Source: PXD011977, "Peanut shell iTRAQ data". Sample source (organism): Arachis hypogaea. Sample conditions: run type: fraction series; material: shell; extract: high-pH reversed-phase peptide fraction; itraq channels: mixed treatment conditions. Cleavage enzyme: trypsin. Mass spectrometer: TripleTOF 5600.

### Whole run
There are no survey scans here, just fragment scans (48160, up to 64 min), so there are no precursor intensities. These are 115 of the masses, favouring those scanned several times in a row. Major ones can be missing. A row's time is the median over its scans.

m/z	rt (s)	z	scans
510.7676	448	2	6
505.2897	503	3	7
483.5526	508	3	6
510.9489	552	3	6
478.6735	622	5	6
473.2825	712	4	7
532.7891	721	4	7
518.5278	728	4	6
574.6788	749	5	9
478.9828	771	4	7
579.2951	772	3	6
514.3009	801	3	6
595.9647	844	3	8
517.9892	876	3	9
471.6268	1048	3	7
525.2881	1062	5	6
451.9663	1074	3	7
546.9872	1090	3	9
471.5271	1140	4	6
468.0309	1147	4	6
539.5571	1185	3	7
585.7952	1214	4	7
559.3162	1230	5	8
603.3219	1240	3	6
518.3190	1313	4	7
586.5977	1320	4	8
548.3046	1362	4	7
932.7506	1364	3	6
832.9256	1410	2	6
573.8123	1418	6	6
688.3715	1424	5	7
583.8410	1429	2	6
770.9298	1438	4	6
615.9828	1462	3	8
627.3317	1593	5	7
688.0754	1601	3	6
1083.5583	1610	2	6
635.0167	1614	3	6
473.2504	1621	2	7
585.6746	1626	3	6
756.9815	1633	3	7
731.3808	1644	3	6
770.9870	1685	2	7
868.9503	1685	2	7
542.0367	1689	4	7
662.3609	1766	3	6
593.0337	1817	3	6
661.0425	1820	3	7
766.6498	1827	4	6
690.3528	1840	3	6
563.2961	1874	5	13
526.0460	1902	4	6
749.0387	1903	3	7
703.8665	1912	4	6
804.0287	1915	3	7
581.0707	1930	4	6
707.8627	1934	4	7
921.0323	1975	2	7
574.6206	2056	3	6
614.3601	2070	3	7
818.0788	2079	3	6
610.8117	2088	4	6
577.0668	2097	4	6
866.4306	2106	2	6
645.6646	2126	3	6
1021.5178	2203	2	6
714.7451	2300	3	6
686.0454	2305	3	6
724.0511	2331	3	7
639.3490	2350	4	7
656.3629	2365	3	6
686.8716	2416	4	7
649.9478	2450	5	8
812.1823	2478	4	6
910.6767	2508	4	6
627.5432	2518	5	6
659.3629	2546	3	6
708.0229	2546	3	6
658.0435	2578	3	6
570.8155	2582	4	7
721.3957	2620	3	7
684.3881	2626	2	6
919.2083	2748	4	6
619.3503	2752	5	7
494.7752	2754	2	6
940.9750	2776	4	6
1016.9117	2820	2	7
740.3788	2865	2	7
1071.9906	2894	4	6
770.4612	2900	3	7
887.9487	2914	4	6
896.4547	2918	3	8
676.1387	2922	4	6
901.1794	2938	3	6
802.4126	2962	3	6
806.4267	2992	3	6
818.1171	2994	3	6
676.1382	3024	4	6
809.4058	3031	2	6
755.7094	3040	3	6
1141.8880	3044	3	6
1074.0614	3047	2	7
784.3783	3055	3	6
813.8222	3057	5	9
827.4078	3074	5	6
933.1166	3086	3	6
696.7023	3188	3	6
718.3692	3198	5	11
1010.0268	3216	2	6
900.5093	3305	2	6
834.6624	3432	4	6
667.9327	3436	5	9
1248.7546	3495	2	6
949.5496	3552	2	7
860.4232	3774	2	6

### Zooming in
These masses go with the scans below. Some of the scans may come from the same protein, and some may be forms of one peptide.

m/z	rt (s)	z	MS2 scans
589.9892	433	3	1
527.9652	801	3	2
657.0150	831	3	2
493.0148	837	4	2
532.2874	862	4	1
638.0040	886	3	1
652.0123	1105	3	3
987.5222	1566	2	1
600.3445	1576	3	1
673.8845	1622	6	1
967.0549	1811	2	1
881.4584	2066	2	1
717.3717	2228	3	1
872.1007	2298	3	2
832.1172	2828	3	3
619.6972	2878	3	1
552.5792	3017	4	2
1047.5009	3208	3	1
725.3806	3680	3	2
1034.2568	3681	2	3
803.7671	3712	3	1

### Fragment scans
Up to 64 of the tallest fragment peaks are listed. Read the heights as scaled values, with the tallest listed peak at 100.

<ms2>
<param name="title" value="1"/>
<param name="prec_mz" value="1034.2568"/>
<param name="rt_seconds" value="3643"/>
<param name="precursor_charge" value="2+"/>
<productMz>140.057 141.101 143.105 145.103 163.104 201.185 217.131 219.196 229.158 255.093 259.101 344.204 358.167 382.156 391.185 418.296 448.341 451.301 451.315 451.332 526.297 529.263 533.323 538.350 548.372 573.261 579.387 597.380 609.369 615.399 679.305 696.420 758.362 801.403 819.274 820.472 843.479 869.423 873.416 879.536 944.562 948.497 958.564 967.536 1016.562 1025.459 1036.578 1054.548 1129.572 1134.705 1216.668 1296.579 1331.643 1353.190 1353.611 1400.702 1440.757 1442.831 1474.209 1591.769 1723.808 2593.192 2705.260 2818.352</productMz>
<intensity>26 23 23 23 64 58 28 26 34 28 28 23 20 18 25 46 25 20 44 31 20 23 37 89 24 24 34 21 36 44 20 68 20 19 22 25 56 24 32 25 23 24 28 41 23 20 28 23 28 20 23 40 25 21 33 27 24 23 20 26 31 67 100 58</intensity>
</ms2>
What each peak is: nothing assigned
ID: unassigned

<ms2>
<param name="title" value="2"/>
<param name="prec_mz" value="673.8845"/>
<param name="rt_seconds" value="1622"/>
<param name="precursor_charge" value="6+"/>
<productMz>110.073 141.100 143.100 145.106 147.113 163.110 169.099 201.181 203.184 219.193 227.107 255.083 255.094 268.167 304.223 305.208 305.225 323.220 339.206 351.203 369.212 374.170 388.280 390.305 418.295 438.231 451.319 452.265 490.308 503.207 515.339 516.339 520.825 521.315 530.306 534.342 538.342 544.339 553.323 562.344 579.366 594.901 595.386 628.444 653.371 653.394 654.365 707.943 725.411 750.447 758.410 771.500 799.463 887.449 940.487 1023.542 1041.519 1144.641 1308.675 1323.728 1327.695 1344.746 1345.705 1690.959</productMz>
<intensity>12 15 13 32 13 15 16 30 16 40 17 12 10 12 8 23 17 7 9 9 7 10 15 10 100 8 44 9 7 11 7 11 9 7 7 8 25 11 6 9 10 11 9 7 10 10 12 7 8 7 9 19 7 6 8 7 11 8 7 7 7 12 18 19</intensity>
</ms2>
What each peak is:
451.32 → y1 +K(itraq8)
538.34 → y2 +S
653.37 → y3 +D
940.49 → y6 +SEA
1041.52 → y7 +T
1308.68 → y10 +PAV
418.30 → b1 +(itraq8)-I
515.34 → b2 +P
628.44 → b3 +L
594.90 → b5 2+ +QK(itraq8)
707.94 → b7 2+ +PE
1690.96 → b9 +FE
521.32 → y2-NH3
1023.54 → y7-H2O
390.31 → a1
369.21 → internal PAVT
374.17 → internal PEF
503.21 → internal PEFE
771.50 → internal PLQK(itraq8)
305.21 → whole tag
ID: (itraq8)-IPLQK(itraq8)PEFEPPVNVTK(itraq8)PAVTSEADSK(itraq8)
Confidence in the match: 90%
Alternative assignments: none found

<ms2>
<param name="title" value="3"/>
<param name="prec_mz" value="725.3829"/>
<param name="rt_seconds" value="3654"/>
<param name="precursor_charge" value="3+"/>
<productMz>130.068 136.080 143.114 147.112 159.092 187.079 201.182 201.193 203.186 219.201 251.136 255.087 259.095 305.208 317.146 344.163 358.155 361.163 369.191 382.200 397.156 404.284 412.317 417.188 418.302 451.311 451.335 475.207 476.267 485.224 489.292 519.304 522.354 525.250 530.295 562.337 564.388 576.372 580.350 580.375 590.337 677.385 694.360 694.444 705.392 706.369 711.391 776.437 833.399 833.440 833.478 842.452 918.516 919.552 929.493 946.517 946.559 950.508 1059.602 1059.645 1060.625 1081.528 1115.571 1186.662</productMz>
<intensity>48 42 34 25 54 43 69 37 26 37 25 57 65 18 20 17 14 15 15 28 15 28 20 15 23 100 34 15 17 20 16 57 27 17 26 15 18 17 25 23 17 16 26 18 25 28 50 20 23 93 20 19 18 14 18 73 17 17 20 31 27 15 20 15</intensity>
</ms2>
What each peak is:
451.31 → y1 +K(itraq8)
580.35 → y2 +E
711.39 → y3 +M
842.45 → y4 +M
1115.57 → y6 +WS
404.28 → b1 +(itraq8)-V
519.30 → b2 +D
705.39 → b3 +W
776.44 → b4 +A
833.44 → b5 +G
946.52 → b6 +L
1059.60 → b7 +I
562.34 → y2-H2O
694.36 → y3-NH3
677.39 → a3
159.09 → imm. W
305.21 → whole tag
ID: (itraq8)-VDWAGLIWSMMEK(itraq8)
Confidence in the match: 99%
Alternative assignments: none found

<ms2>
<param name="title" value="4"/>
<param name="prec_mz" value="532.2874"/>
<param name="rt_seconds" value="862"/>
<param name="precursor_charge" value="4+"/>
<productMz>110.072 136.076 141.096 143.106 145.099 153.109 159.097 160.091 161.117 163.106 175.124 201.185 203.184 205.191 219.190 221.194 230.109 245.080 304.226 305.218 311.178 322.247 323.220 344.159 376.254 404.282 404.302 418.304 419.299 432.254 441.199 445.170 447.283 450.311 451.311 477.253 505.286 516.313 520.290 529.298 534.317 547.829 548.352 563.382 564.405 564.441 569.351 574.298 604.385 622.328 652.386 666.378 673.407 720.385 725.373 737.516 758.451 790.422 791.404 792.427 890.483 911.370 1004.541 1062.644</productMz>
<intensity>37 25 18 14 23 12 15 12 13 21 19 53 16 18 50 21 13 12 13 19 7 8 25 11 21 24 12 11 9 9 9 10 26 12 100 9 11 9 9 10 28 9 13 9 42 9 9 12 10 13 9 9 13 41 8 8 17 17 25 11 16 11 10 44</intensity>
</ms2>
What each peak is:
451.31 → y1 +K(itraq8)
564.41 → y2 +L
376.25 → b1 +(itraq8)-A
447.28 → b2 +A
534.32 → b3 +S
720.39 → b5 +AN(deam)
890.48 → b7 +AV
1004.54 → b8 +N
516.31 → b3-H2O
419.30 → a2
445.17 → internal NQSD
ID: (itraq8)-AASAN(deam)AVNQSDEVLK(itraq8)
Confidence in the match: 95%
Alternative assignments: none found

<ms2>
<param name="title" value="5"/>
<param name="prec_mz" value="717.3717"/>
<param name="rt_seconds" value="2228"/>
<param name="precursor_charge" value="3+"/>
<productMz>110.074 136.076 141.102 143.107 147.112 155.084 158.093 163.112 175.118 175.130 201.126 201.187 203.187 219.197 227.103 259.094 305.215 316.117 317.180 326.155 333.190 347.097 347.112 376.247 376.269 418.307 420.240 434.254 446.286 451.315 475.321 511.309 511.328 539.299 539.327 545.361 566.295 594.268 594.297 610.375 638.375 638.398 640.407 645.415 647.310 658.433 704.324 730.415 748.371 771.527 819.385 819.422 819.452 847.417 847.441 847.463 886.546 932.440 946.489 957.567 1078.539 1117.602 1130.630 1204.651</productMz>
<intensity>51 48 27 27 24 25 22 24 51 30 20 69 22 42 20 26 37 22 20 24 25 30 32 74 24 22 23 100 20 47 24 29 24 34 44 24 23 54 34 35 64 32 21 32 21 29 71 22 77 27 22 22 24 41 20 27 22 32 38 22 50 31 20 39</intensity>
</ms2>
What each peak is:
175.12 → y1 +R
333.19 → y3 +SA
658.43 → y6 +LVL
886.55 → y8 +DI
957.57 → y9 +A
1117.60 → y10 +C(cam)
1204.65 → y11 +S
730.42 → y14 2+ +GVV
434.25 → b1 +(itraq8)-E
594.30 → b2 +C(cam)
748.37 → b4 +PG
847.42 → b5 +V
946.49 → b6 +V
158.09 → y1-NH3
640.41 → y6-H2O
566.30 → a2
305.22 → whole tag
ID: (itraq8)-EC(cam)PGVVSC(cam)ADILVLSAR
Confidence in the match: 99%
Alternative assignments: none found

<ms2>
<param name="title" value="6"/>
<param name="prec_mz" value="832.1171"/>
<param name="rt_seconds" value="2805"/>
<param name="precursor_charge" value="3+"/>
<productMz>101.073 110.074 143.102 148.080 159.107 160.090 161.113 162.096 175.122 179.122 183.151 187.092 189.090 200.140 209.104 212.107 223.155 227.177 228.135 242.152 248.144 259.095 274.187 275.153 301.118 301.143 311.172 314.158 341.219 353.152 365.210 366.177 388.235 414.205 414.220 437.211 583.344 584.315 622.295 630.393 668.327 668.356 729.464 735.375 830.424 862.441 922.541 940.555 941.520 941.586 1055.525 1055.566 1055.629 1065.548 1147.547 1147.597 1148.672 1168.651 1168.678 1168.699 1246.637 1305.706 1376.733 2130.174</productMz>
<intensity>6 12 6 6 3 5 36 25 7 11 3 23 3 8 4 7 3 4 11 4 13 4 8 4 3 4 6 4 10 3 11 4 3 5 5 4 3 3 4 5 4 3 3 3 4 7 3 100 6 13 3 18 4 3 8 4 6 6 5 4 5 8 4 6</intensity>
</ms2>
What each peak is:
175.12 → y1 +R
274.19 → y2 +V
1148.67 → y10
668.36 → b3 +(itraq8)-FTD
862.44 → b5 +HG
1147.55 → b8 +VEG
1246.64 → b9 +V
110.07 → imm. H
ID: (itraq8)-FTDHGVEGVVPLELLPPDVR with an M+1 precursor
Confidence in the match: 55%
Alternative assignments: none found

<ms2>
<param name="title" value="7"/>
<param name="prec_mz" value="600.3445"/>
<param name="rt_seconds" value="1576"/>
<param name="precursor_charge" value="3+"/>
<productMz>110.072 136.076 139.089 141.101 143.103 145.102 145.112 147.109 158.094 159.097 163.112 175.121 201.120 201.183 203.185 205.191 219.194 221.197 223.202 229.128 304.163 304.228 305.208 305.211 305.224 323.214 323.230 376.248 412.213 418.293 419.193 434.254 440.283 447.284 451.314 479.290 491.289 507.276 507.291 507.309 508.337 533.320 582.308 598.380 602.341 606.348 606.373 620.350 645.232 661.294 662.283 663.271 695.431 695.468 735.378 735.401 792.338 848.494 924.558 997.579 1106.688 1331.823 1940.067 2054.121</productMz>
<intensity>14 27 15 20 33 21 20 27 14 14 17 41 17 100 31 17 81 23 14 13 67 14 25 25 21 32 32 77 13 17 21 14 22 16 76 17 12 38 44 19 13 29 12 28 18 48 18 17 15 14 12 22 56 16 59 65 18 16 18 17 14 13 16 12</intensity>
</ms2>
What each peak is:
451.31 → y1 +K(itraq8)
598.38 → y2 +F
695.43 → y3 +P
376.25 → b1 +(itraq8)-A
507.29 → b2 +M
606.35 → b3 +V
735.40 → b4 +E
848.49 → b5 +L
479.29 → a2
305.21 → whole tag
ID: (itraq8)-AMVELQGAPFK(itraq8)
Confidence in the match: 99%
Alternative assignments: none found

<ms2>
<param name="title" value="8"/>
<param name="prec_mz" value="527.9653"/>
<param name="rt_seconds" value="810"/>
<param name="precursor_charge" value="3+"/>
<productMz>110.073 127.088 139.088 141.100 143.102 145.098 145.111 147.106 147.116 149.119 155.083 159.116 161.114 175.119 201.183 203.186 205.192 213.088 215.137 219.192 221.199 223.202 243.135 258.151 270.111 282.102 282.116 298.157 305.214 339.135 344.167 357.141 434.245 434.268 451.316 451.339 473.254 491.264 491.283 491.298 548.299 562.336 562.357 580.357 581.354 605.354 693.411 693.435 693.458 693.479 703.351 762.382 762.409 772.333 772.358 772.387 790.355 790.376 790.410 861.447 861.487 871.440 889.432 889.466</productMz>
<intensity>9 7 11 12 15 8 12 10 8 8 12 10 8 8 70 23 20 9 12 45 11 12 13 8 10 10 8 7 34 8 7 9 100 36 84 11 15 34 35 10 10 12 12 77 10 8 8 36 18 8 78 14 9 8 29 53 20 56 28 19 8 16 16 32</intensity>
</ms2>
What each peak is:
451.32 → y1 +K(itraq8)
580.36 → y2 +E
693.44 → y3 +L
434.25 → b1 +(itraq8)-E
491.28 → b2 +G
703.35 → b4 +PD
790.38 → b5 +S
889.47 → b6 +V
562.36 → y2-H2O
772.39 → b5-H2O
871.44 → b6-H2O
357.14 → internal GPDS
ID: (itraq8)-EGPDSVLEK(itraq8)
Confidence in the match: 99%
Alternative assignments: none found

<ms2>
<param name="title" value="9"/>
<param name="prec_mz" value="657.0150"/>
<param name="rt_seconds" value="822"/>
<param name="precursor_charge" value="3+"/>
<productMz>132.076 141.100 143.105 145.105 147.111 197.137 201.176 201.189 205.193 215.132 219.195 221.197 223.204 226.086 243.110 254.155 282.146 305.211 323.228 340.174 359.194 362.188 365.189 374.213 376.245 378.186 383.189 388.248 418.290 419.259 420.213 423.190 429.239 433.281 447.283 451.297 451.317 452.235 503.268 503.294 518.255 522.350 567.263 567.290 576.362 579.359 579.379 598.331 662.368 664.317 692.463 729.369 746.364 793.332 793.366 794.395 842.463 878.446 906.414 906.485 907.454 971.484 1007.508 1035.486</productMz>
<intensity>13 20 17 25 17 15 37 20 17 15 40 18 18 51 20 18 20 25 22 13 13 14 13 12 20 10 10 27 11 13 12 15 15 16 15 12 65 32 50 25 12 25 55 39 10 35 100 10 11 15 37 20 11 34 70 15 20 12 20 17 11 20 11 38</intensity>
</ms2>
What each peak is:
451.32 → y1 +K(itraq8)
522.35 → y2 +A
579.38 → y3 +G
692.46 → y4 +I
567.26 → b2 +(itraq8)-M(ox)D
664.32 → b3 +P
793.37 → b4 +E
1035.49 → b6 +LE
729.37 → b4-CH4SO
305.21 → whole tag
ID: (itraq8)-M(ox)DPELENQIGAK(itraq8)
Confidence in the match: 99%
Alternative assignments: none found

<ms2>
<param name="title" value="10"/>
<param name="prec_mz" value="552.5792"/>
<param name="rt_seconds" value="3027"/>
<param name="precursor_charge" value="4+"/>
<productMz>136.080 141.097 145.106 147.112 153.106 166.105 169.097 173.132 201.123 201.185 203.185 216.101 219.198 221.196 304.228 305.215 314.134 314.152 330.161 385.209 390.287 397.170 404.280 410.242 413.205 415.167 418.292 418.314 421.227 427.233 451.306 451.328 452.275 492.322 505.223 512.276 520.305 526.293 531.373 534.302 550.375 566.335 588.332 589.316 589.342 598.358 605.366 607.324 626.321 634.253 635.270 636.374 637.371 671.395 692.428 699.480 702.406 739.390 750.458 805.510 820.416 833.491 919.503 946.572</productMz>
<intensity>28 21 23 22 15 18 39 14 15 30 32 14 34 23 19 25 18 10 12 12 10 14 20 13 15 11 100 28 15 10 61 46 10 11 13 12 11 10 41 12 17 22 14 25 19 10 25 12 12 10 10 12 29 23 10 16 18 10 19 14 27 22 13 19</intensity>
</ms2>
What each peak is: nothing assigned
ID: no reliable match

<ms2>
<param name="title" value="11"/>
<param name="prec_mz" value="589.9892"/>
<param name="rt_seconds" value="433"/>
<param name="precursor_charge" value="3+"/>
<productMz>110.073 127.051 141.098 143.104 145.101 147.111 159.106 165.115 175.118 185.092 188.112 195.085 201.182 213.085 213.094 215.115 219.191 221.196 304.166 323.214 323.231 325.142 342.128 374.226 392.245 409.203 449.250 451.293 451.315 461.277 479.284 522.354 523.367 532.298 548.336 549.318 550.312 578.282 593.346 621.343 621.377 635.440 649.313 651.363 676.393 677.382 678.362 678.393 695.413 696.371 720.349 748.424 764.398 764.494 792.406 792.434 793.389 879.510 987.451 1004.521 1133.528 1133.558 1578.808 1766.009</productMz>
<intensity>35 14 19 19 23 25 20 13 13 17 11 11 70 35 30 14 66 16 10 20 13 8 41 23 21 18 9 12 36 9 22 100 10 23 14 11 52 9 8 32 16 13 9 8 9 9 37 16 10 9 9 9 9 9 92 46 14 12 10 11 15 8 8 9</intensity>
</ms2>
What each peak is:
451.32 → y1 +K(itraq8)
522.35 → y2 +A
635.44 → y3 +I
764.49 → y4 +E
879.51 → y5 +D
392.25 → b1 +(itraq8)-S
479.28 → b2 +S
550.31 → b3 +A
621.34 → b4 +A
678.36 → b5 +G
792.41 → b6 +N
1133.53 → b9 +PDE
374.23 → y4-NH3 2+
532.30 → b3-H2O
987.45 → b8-NH3
342.13 → internal PDE
ID: (itraq8)-SSAAGNPDEIAK(itraq8)
Confidence in the match: 99%
Alternative assignments: none found

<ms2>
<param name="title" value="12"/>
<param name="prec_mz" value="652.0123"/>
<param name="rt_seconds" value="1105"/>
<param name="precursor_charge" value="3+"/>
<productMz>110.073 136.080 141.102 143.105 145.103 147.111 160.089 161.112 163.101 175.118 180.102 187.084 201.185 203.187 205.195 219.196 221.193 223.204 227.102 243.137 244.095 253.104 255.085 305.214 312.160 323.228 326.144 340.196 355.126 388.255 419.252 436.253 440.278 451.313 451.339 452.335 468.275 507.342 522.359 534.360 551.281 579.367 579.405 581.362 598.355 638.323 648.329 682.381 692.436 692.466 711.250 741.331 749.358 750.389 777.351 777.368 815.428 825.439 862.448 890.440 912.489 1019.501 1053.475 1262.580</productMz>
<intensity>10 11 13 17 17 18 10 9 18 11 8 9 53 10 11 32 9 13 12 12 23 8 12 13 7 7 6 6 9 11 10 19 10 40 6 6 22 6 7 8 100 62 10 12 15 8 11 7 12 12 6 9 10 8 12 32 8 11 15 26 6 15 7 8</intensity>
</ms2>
Against scan 9, the neutral mass is about 15.01 Da lighter. The peaks in common include scan 9's y1, y2, y3 and y4.
What each peak is:
451.31 → y1 +K(itraq8)
522.36 → y2 +A
579.37 → y3 +G
692.47 → y4 +I
468.28 → y6 2+ +N(deam)Q
436.25 → b1 +(itraq8)-M
551.28 → b2 +D
648.33 → b3 +P
777.37 → b4 +E
1019.50 → b6 +LE
1262.58 → b8 +N(deam)Q
305.21 → whole tag
ID: (itraq8)-MDPELEN(deam)QIGAK(itraq8)
Confidence in the match: 65%
Alternative assignments: (itraq8)-MDPELENQ(deam)IGAK(itraq8) (prob. 25%); (itraq8)-MDPELENQIGAK(itraq8) with an M+1 precursor (prob. 5%)

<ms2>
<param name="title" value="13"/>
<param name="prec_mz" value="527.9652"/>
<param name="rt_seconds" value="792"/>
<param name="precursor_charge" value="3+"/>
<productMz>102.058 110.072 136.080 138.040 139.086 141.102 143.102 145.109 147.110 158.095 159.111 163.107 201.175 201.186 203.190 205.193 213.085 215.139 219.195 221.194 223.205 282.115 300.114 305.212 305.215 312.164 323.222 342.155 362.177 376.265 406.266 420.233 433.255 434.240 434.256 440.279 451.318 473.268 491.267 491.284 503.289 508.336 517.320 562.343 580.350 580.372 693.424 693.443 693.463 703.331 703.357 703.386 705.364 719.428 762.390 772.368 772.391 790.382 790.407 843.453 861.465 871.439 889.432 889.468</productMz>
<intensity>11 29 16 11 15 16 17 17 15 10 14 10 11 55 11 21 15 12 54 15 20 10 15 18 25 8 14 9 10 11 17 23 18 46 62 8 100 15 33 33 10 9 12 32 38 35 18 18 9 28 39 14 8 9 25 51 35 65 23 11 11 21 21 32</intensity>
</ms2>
The same precursor as scan 8 and at about the same time. The peaks in common include scan 8's b1, b2, b4, b5, b6, y1, y2 and y3.
What each peak is:
451.32 → y1 +K(itraq8)
580.35 → y2 +E
693.44 → y3 +L
440.28 → y5 2+ +SV
434.26 → b1 +(itraq8)-E
491.28 → b2 +G
703.36 → b4 +PD
790.38 → b5 +S
889.47 → b6 +V
562.34 → y2-H2O
473.27 → b2-H2O
772.37 → b5-H2O
871.44 → b6-H2O
406.27 → a1
762.39 → a5
861.47 → a6
305.21 → whole tag
ID: (itraq8)-EGPDSVLEK(itraq8)
Confidence in the match: 99%
Alternative assignments: none found

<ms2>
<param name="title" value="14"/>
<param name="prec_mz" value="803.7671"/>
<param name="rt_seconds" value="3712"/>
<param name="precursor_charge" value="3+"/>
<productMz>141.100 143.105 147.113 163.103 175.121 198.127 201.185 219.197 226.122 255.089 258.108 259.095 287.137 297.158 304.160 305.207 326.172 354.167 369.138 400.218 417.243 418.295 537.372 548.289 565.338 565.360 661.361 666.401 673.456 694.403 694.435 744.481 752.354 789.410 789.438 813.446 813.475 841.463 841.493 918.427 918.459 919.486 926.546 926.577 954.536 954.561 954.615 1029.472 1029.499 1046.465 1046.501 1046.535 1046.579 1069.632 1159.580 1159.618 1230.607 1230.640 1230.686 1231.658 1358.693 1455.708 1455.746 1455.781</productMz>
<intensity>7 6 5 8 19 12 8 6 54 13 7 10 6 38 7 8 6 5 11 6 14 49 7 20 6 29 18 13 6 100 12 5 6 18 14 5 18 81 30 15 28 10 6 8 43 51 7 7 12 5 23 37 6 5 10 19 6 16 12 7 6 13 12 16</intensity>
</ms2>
What each peak is:
175.12 → y1 +R
304.16 → y2 +E
417.24 → y3 +L
548.29 → y4 +M
661.36 → y5 +L
789.44 → y6 +Q
918.46 → y7 +E
1046.54 → y8 +Q
1159.62 → y9 +I
1230.64 → y10 +A
1358.69 → y11 +Q
1455.75 → y12 +P
418.30 → b1 +(itraq8)-L
565.36 → b2 +F
694.40 → b3 +E
841.46 → b4 +F
954.56 → b5 +L
287.14 → y2-NH3
400.22 → y3-NH3
1029.50 → y8-NH3
537.37 → a2
666.40 → a3
813.48 → a4
258.11 → internal QE
ID: (itraq8)-LFEFLPQAIQEQLMLER
Confidence in the match: 99%
Alternative assignments: none found

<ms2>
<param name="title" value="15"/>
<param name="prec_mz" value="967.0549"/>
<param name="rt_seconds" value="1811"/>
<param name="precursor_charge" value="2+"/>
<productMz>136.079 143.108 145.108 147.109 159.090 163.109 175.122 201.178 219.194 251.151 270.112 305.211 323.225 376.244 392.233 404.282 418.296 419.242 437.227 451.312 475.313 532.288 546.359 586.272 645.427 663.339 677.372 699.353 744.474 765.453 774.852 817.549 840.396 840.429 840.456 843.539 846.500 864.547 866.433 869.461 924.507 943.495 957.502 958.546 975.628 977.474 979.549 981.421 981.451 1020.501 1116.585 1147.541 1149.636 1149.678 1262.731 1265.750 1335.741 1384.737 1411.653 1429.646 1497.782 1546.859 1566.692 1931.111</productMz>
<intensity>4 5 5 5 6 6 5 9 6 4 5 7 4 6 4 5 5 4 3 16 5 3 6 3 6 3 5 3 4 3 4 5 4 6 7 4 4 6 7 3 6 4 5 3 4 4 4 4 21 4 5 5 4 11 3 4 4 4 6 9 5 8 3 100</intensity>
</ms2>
What each peak is:
451.31 → y1 +K(itraq8)
817.55 → y5
1265.75 → y9
404.28 → b1 +(itraq8)-V
840.43 → b5
1116.59 → b7 +IY
958.55 → p-NH3 2+
136.08 → imm. Y
305.21 → whole tag
ID: (itraq8)-VTYGDIYPLGVK(itraq8)
Confidence in the match: 90%
Alternative assignments: none found

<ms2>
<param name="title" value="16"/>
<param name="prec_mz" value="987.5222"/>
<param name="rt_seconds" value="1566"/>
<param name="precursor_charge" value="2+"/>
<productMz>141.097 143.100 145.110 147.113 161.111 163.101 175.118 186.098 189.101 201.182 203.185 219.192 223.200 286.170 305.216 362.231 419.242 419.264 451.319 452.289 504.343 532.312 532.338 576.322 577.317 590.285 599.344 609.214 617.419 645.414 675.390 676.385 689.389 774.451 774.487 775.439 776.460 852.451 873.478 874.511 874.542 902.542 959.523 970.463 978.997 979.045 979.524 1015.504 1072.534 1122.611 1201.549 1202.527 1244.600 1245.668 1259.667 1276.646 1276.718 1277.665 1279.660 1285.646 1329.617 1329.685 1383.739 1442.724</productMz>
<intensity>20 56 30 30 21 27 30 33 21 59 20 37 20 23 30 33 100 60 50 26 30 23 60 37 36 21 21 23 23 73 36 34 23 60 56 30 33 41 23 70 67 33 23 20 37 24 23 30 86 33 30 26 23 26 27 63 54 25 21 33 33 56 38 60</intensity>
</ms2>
What each peak is:
175.12 → y1 +R
689.39 → y6
852.45 → y7 +Y
1015.50 → y8 +Y
1072.53 → y9 +G
1329.62 → y11 +QE
1442.72 → y12 +L
532.34 → b2 +(itraq8)-NL
645.41 → b3 +L
902.54 → b5 +QE
959.52 → b6 +G
1122.61 → b7 +Y
1285.65 → b8 +Y
504.34 → a2
617.42 → a3
979.00 → p-NH3 2+
ID: (itraq8)-NLLQEGYYVNTTVR
Confidence in the match: 99%
Alternative assignments: none found

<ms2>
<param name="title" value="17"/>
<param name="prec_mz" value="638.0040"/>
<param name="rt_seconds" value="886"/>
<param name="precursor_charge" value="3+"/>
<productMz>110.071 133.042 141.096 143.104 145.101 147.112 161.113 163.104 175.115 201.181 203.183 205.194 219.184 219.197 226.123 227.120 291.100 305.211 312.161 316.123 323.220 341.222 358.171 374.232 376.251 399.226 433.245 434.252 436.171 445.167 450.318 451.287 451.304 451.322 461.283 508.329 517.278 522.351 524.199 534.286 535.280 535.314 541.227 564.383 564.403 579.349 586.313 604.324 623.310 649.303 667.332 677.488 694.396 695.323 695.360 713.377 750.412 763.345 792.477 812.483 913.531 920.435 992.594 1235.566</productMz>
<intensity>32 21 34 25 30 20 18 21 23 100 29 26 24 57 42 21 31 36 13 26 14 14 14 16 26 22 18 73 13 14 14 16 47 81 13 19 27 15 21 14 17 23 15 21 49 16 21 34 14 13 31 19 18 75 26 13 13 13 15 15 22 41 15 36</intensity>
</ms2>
What each peak is:
451.32 → y1 +K(itraq8)
564.40 → y2 +I
677.49 → y3 +I
461.28 → y5 2+ +ED
992.59 → y6 +A
434.25 → b1 +(itraq8)-E
695.32 → b3 +TC(cam)
920.44 → b5 +PQ
1235.57 → b8 +AED
667.33 → a3
541.23 → internal PQAED
133.04 → imm. C(cam)
305.21 → whole tag
ID: (itraq8)-ETC(cam)PQAEDIIK(itraq8)
Confidence in the match: 99%
Alternative assignments: none found

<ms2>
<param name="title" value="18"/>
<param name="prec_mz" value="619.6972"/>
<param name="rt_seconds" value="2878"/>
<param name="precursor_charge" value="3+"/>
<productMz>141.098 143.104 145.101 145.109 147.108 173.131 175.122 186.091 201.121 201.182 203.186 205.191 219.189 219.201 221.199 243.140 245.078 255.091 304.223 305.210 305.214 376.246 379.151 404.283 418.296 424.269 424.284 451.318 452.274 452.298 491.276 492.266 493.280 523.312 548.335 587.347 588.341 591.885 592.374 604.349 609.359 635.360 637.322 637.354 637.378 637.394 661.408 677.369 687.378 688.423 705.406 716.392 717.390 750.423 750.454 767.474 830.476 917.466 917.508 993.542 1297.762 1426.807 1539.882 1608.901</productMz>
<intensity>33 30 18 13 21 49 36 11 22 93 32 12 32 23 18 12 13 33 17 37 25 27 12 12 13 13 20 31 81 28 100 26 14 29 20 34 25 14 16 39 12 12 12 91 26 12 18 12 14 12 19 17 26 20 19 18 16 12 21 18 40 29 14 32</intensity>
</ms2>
What each peak is:
452.27 → b1 +(itraq8)-F
523.31 → b2 +A
637.35 → b3 +N
750.42 → b4 +I
1297.76 → b6 +K(itraq8)D
1426.81 → b7 +E
1539.88 → b8 +L
1608.90 → b9-H2O
424.28 → a1
609.36 → a3
661.41 → internal IK(itraq8)D
677.37 → internal K(itraq8)DE
305.21 → whole tag
ID: (itraq8)-FANIK(itraq8)DELSLV
Confidence in the match: 99%
Alternative assignments: none found

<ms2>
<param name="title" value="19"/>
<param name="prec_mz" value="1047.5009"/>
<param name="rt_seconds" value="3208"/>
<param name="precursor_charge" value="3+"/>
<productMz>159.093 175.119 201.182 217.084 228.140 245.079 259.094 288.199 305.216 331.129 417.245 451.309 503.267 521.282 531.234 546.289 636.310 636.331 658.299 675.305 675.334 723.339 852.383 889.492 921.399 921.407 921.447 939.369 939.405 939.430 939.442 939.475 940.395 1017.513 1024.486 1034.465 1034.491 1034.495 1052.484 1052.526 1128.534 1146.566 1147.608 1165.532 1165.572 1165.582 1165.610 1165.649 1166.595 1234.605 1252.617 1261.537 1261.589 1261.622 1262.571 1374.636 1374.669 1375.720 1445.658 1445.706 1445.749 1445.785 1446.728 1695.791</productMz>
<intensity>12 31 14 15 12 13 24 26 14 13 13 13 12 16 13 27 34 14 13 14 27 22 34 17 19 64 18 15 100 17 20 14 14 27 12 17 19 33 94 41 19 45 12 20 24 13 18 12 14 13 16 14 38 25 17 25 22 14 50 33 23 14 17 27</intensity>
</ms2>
What each peak is:
175.12 → y1 +R
288.20 → y2 +L
417.25 → y3 +E
546.29 → y4 +E
675.33 → y5 +E
1017.51 → y8 +QTL
1146.57 → y9 +E
1261.59 → y10 +D
1374.67 → y11 +L
1445.71 → y12 +A
521.28 → b2 +(itraq8)-SE
636.31 → b3 +D
723.34 → b4 +S
852.38 → b5 +E
939.43 → b6 +S
1165.58 → b8 +IL
1252.62 → b9 +S
1695.79 → b13
658.30 → y5-NH3
1128.53 → y9-H2O
503.27 → b2-H2O
921.41 → b6-H2O
1034.50 → b7-H2O
1234.61 → b9-H2O
1166.60 → b8 isotope
ID: (itraq8)-SEDSESILSSENIALDEQTLEEELR
Confidence in the match: 99%
Alternative assignments: none found

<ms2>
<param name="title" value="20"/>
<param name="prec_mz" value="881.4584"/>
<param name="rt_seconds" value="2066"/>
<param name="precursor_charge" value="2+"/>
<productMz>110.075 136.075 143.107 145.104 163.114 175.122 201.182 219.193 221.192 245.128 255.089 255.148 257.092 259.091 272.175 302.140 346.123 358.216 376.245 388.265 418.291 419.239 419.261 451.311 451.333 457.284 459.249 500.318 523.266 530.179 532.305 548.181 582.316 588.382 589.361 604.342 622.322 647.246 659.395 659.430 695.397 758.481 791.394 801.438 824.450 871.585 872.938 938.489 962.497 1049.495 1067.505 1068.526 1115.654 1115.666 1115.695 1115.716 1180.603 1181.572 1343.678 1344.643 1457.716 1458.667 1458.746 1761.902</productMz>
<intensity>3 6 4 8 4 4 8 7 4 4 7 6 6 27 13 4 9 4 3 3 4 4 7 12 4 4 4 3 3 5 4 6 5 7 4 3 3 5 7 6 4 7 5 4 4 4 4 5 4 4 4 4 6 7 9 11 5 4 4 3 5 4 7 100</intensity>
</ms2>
What each peak is:
175.12 → y1 +R
272.18 → y2 +P
791.39 → y6
938.49 → y7 +F
1067.51 → y8 +E
1180.60 → y9 +L
1343.68 → y10 +Y
419.26 → b1 +(itraq8)-N
582.32 → b2 +Y
695.40 → b3 +L
824.45 → b4 +E
255.15 → y2-NH3
1049.50 → y8-H2O
1068.53 → b6-NH3
872.94 → p-NH3 2+
136.08 → imm. Y
ID: (itraq8)-NYLEFNLYEPR
Confidence in the match: 90%
Alternative assignments: none found

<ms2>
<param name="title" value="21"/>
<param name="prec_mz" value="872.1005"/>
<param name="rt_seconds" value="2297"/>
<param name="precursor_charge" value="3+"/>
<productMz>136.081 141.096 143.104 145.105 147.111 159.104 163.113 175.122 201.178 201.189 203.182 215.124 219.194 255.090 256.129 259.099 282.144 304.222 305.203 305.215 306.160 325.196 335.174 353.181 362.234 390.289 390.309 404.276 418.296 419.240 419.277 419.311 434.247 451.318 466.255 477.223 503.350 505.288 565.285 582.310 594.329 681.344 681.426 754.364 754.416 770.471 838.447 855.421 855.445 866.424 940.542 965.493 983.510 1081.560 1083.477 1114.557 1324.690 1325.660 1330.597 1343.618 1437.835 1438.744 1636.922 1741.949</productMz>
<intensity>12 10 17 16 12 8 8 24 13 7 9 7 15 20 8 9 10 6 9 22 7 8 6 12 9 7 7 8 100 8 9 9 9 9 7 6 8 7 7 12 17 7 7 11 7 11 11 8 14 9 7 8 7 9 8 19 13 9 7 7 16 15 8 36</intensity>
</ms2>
What each peak is:
175.12 → y1 +R
306.16 → y2 +M
419.24 → y3 +L
582.31 → y4 +Y
855.45 → y7 +TTA
983.51 → y8 +Q
1114.56 → y9 +M
1330.60 → y11 +TD
418.30 → b1 +(itraq8)-I
770.47 → b5
565.29 → y4-NH3
965.49 → y8-H2O
681.43 → b4-H2O
390.31 → a1
866.42 → p-NH3 3+
256.13 → internal PSA
282.14 → internal PPS
353.18 → internal PPSA
594.33 → internal PPSALQ
305.22 → whole tag
ID: (itraq8)-IPPSALQSGETDMQTTAYLMR
Confidence in the match: 99%
Alternative assignments: none found

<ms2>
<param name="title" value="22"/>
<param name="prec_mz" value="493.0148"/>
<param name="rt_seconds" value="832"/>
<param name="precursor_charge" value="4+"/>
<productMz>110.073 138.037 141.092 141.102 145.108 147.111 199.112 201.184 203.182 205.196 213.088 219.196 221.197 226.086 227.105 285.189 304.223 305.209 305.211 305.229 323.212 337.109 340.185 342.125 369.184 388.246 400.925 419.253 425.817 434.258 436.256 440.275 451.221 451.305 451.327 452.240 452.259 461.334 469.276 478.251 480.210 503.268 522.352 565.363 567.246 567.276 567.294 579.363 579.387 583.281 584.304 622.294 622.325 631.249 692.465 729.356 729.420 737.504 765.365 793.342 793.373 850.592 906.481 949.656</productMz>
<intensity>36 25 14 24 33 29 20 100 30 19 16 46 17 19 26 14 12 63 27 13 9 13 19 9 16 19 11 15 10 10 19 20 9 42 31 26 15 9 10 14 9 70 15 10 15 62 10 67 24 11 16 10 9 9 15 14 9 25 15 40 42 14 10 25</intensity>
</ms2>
Same neutral mass as scan 9, in a different charge state and at about the same time. The peaks in common include scan 9's b2, b4, y1, y2, y3 and y4.
What each peak is:
451.33 → y1 +K(itraq8)
522.35 → y2 +A
579.39 → y3 +G
692.47 → y4 +I
452.24 → b1 +(itraq8)-M(ox)
567.28 → b2 +D
793.37 → b4 +PE
305.21 → whole tag
ID: (itraq8)-M(ox)DPELENQIGAK(itraq8)
Confidence in the match: 90%
Alternative assignments: none found

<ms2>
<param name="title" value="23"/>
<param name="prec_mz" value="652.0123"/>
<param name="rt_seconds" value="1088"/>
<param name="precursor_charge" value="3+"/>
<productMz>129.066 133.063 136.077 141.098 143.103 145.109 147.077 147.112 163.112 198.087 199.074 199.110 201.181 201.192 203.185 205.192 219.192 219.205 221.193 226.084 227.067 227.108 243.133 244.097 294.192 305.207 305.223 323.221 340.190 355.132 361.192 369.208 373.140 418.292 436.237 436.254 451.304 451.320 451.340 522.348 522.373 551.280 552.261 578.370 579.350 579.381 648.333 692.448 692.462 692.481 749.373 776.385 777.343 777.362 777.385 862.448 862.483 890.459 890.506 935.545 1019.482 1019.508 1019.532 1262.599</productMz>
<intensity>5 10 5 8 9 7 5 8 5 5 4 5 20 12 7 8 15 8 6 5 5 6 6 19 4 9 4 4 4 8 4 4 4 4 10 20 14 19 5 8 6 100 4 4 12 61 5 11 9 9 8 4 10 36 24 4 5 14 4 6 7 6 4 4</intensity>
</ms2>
Relative to scan 9, the neutral mass is about 15.01 Da lighter. Shared peaks include scan 9's y1, y2, y3 and y4.
What each peak is:
451.32 → y1 +K(itraq8)
522.35 → y2 +A
579.38 → y3 +G
692.46 → y4 +I
935.55 → y6 +N(deam)Q
436.25 → b1 +(itraq8)-M
551.28 → b2 +D
648.33 → b3 +P
777.39 → b4 +E
890.46 → b5 +L
1019.51 → b6 +E
1262.60 → b8 +N(deam)Q
129.07 → internal GA
243.13 → internal EL
340.19 → internal PEL
ID: (itraq8)-MDPELEN(deam)QIGAK(itraq8)
Confidence in the match: 70%
Alternative assignments: (itraq8)-MDPELENQ(deam)IGAK(itraq8) (prob. 25%)

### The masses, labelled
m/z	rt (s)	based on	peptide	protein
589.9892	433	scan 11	(itraq8)-SSAAGNPDEIAK(itraq8)	PFP-BETA
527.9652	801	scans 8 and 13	(itraq8)-EGPDSVLEK(itraq8)	Formate dehydrogenase, mitochondrial (A0A444Z225)
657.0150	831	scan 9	(itraq8)-M(ox)DPELENQIGAK(itraq8)	Formate dehydrogenase, mitochondrial (A0A444Z225)
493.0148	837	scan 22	(itraq8)-M(ox)DPELENQIGAK(itraq8)	Formate dehydrogenase, mitochondrial (A0A444Z225)
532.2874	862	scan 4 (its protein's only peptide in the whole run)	(itraq8)-AASAN(deam)AVNQSDEVLK(itraq8)	tRNA-binding domain-containing protein (A0A444X4Q0) (rests on one peptide)
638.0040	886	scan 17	(itraq8)-ETC(cam)PQAEDIIK(itraq8)	Peroxidase (A0A445AXH1)
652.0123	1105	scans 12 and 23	(itraq8)-MDPELEN(deam)QIGAK(itraq8) (site uncertain)	Formate dehydrogenase, mitochondrial (A0A444Z225)
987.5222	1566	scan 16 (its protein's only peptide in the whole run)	(itraq8)-NLLQEGYYVNTTVR	NAD-dependent epimerase/dehydratase domain-containing protein (A0A445E6D9) (rests on one peptide)
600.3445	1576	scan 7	(itraq8)-AMVELQGAPFK(itraq8)	PFP-BETA
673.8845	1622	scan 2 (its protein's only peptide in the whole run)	(itraq8)-IPLQK(itraq8)PEFEPPVNVTK(itraq8)PAVTSEADSK(itraq8)	tRNA-binding domain-containing protein (A0A444X4Q0) (rests on one peptide)
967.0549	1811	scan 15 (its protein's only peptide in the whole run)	(itraq8)-VTYGDIYPLGVK(itraq8)	L-ascorbate oxidase (A0A445EL50) (rests on one peptide)
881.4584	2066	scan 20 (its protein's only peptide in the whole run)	(itraq8)-NYLEFNLYEPR	C2 NT-type domain-containing protein (A0A444YSU6) (rests on one peptide)
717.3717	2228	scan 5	(itraq8)-EC(cam)PGVVSC(cam)ADILVLSAR	Peroxidase (A0A445AXH1)
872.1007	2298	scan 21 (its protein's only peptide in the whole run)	(itraq8)-IPPSALQSGETDMQTTAYLMR	Amidase domain-containing protein (A0A444WXX6) (rests on one peptide)
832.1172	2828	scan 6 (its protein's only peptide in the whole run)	(itraq8)-FTDHGVEGVVPLELLPPDVR with an M+1 precursor (uncertain)	THO complex subunit 1 (A0A445ERD7), if the peptide is right (rests on one peptide)
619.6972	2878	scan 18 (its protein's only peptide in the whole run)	(itraq8)-FANIK(itraq8)DELSLV	Zeta-carotene desaturase (A0A445BJQ8) (rests on one peptide)
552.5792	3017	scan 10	unassigned	-
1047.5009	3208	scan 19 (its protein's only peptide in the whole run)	(itraq8)-SEDSESILSSENIALDEQTLEEELR	SnoaL-like domain-containing protein (A0A445EB89) (rests on one peptide)
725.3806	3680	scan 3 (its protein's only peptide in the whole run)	(itraq8)-VDWAGLIWSMMEK(itraq8)	Uncharacterized protein (A0A445A4Y2) (rests on one peptide)
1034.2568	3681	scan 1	unassigned	-
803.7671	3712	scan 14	(itraq8)-LFEFLPQAIQEQLMLER	PFP-BETA

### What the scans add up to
- Scans 2 and 4: 2 peptides of tRNA-binding domain-containing protein (Ahy_B10g104098, A0A444X4Q0). These scans cover residues 44-58 and 146-171 of its 401 residues.
- Scans 5 and 17: 2 peptides of Peroxidase (Ahy_B01g055920, A0A445AXH1). These scans cover residues 37-47 and 117-133 of its 344 residues.
- Scans 7, 11 and 14: 3 peptides of Pyrophosphate--fructose 6-phosphate 1-phosphotransferase subunit beta (PFP-BETA, A0A444ZCU5). These scans cover residues 55-66, 372-388 and 509-519 of its 562 residues.
- Scans 8, 9, 12, 13, 22 and 23: 2 peptides of Formate dehydrogenase, mitochondrial (Ahy_A05g022553, A0A444Z225). These scans cover residues 82-90 and 230-241 of its 383 residues.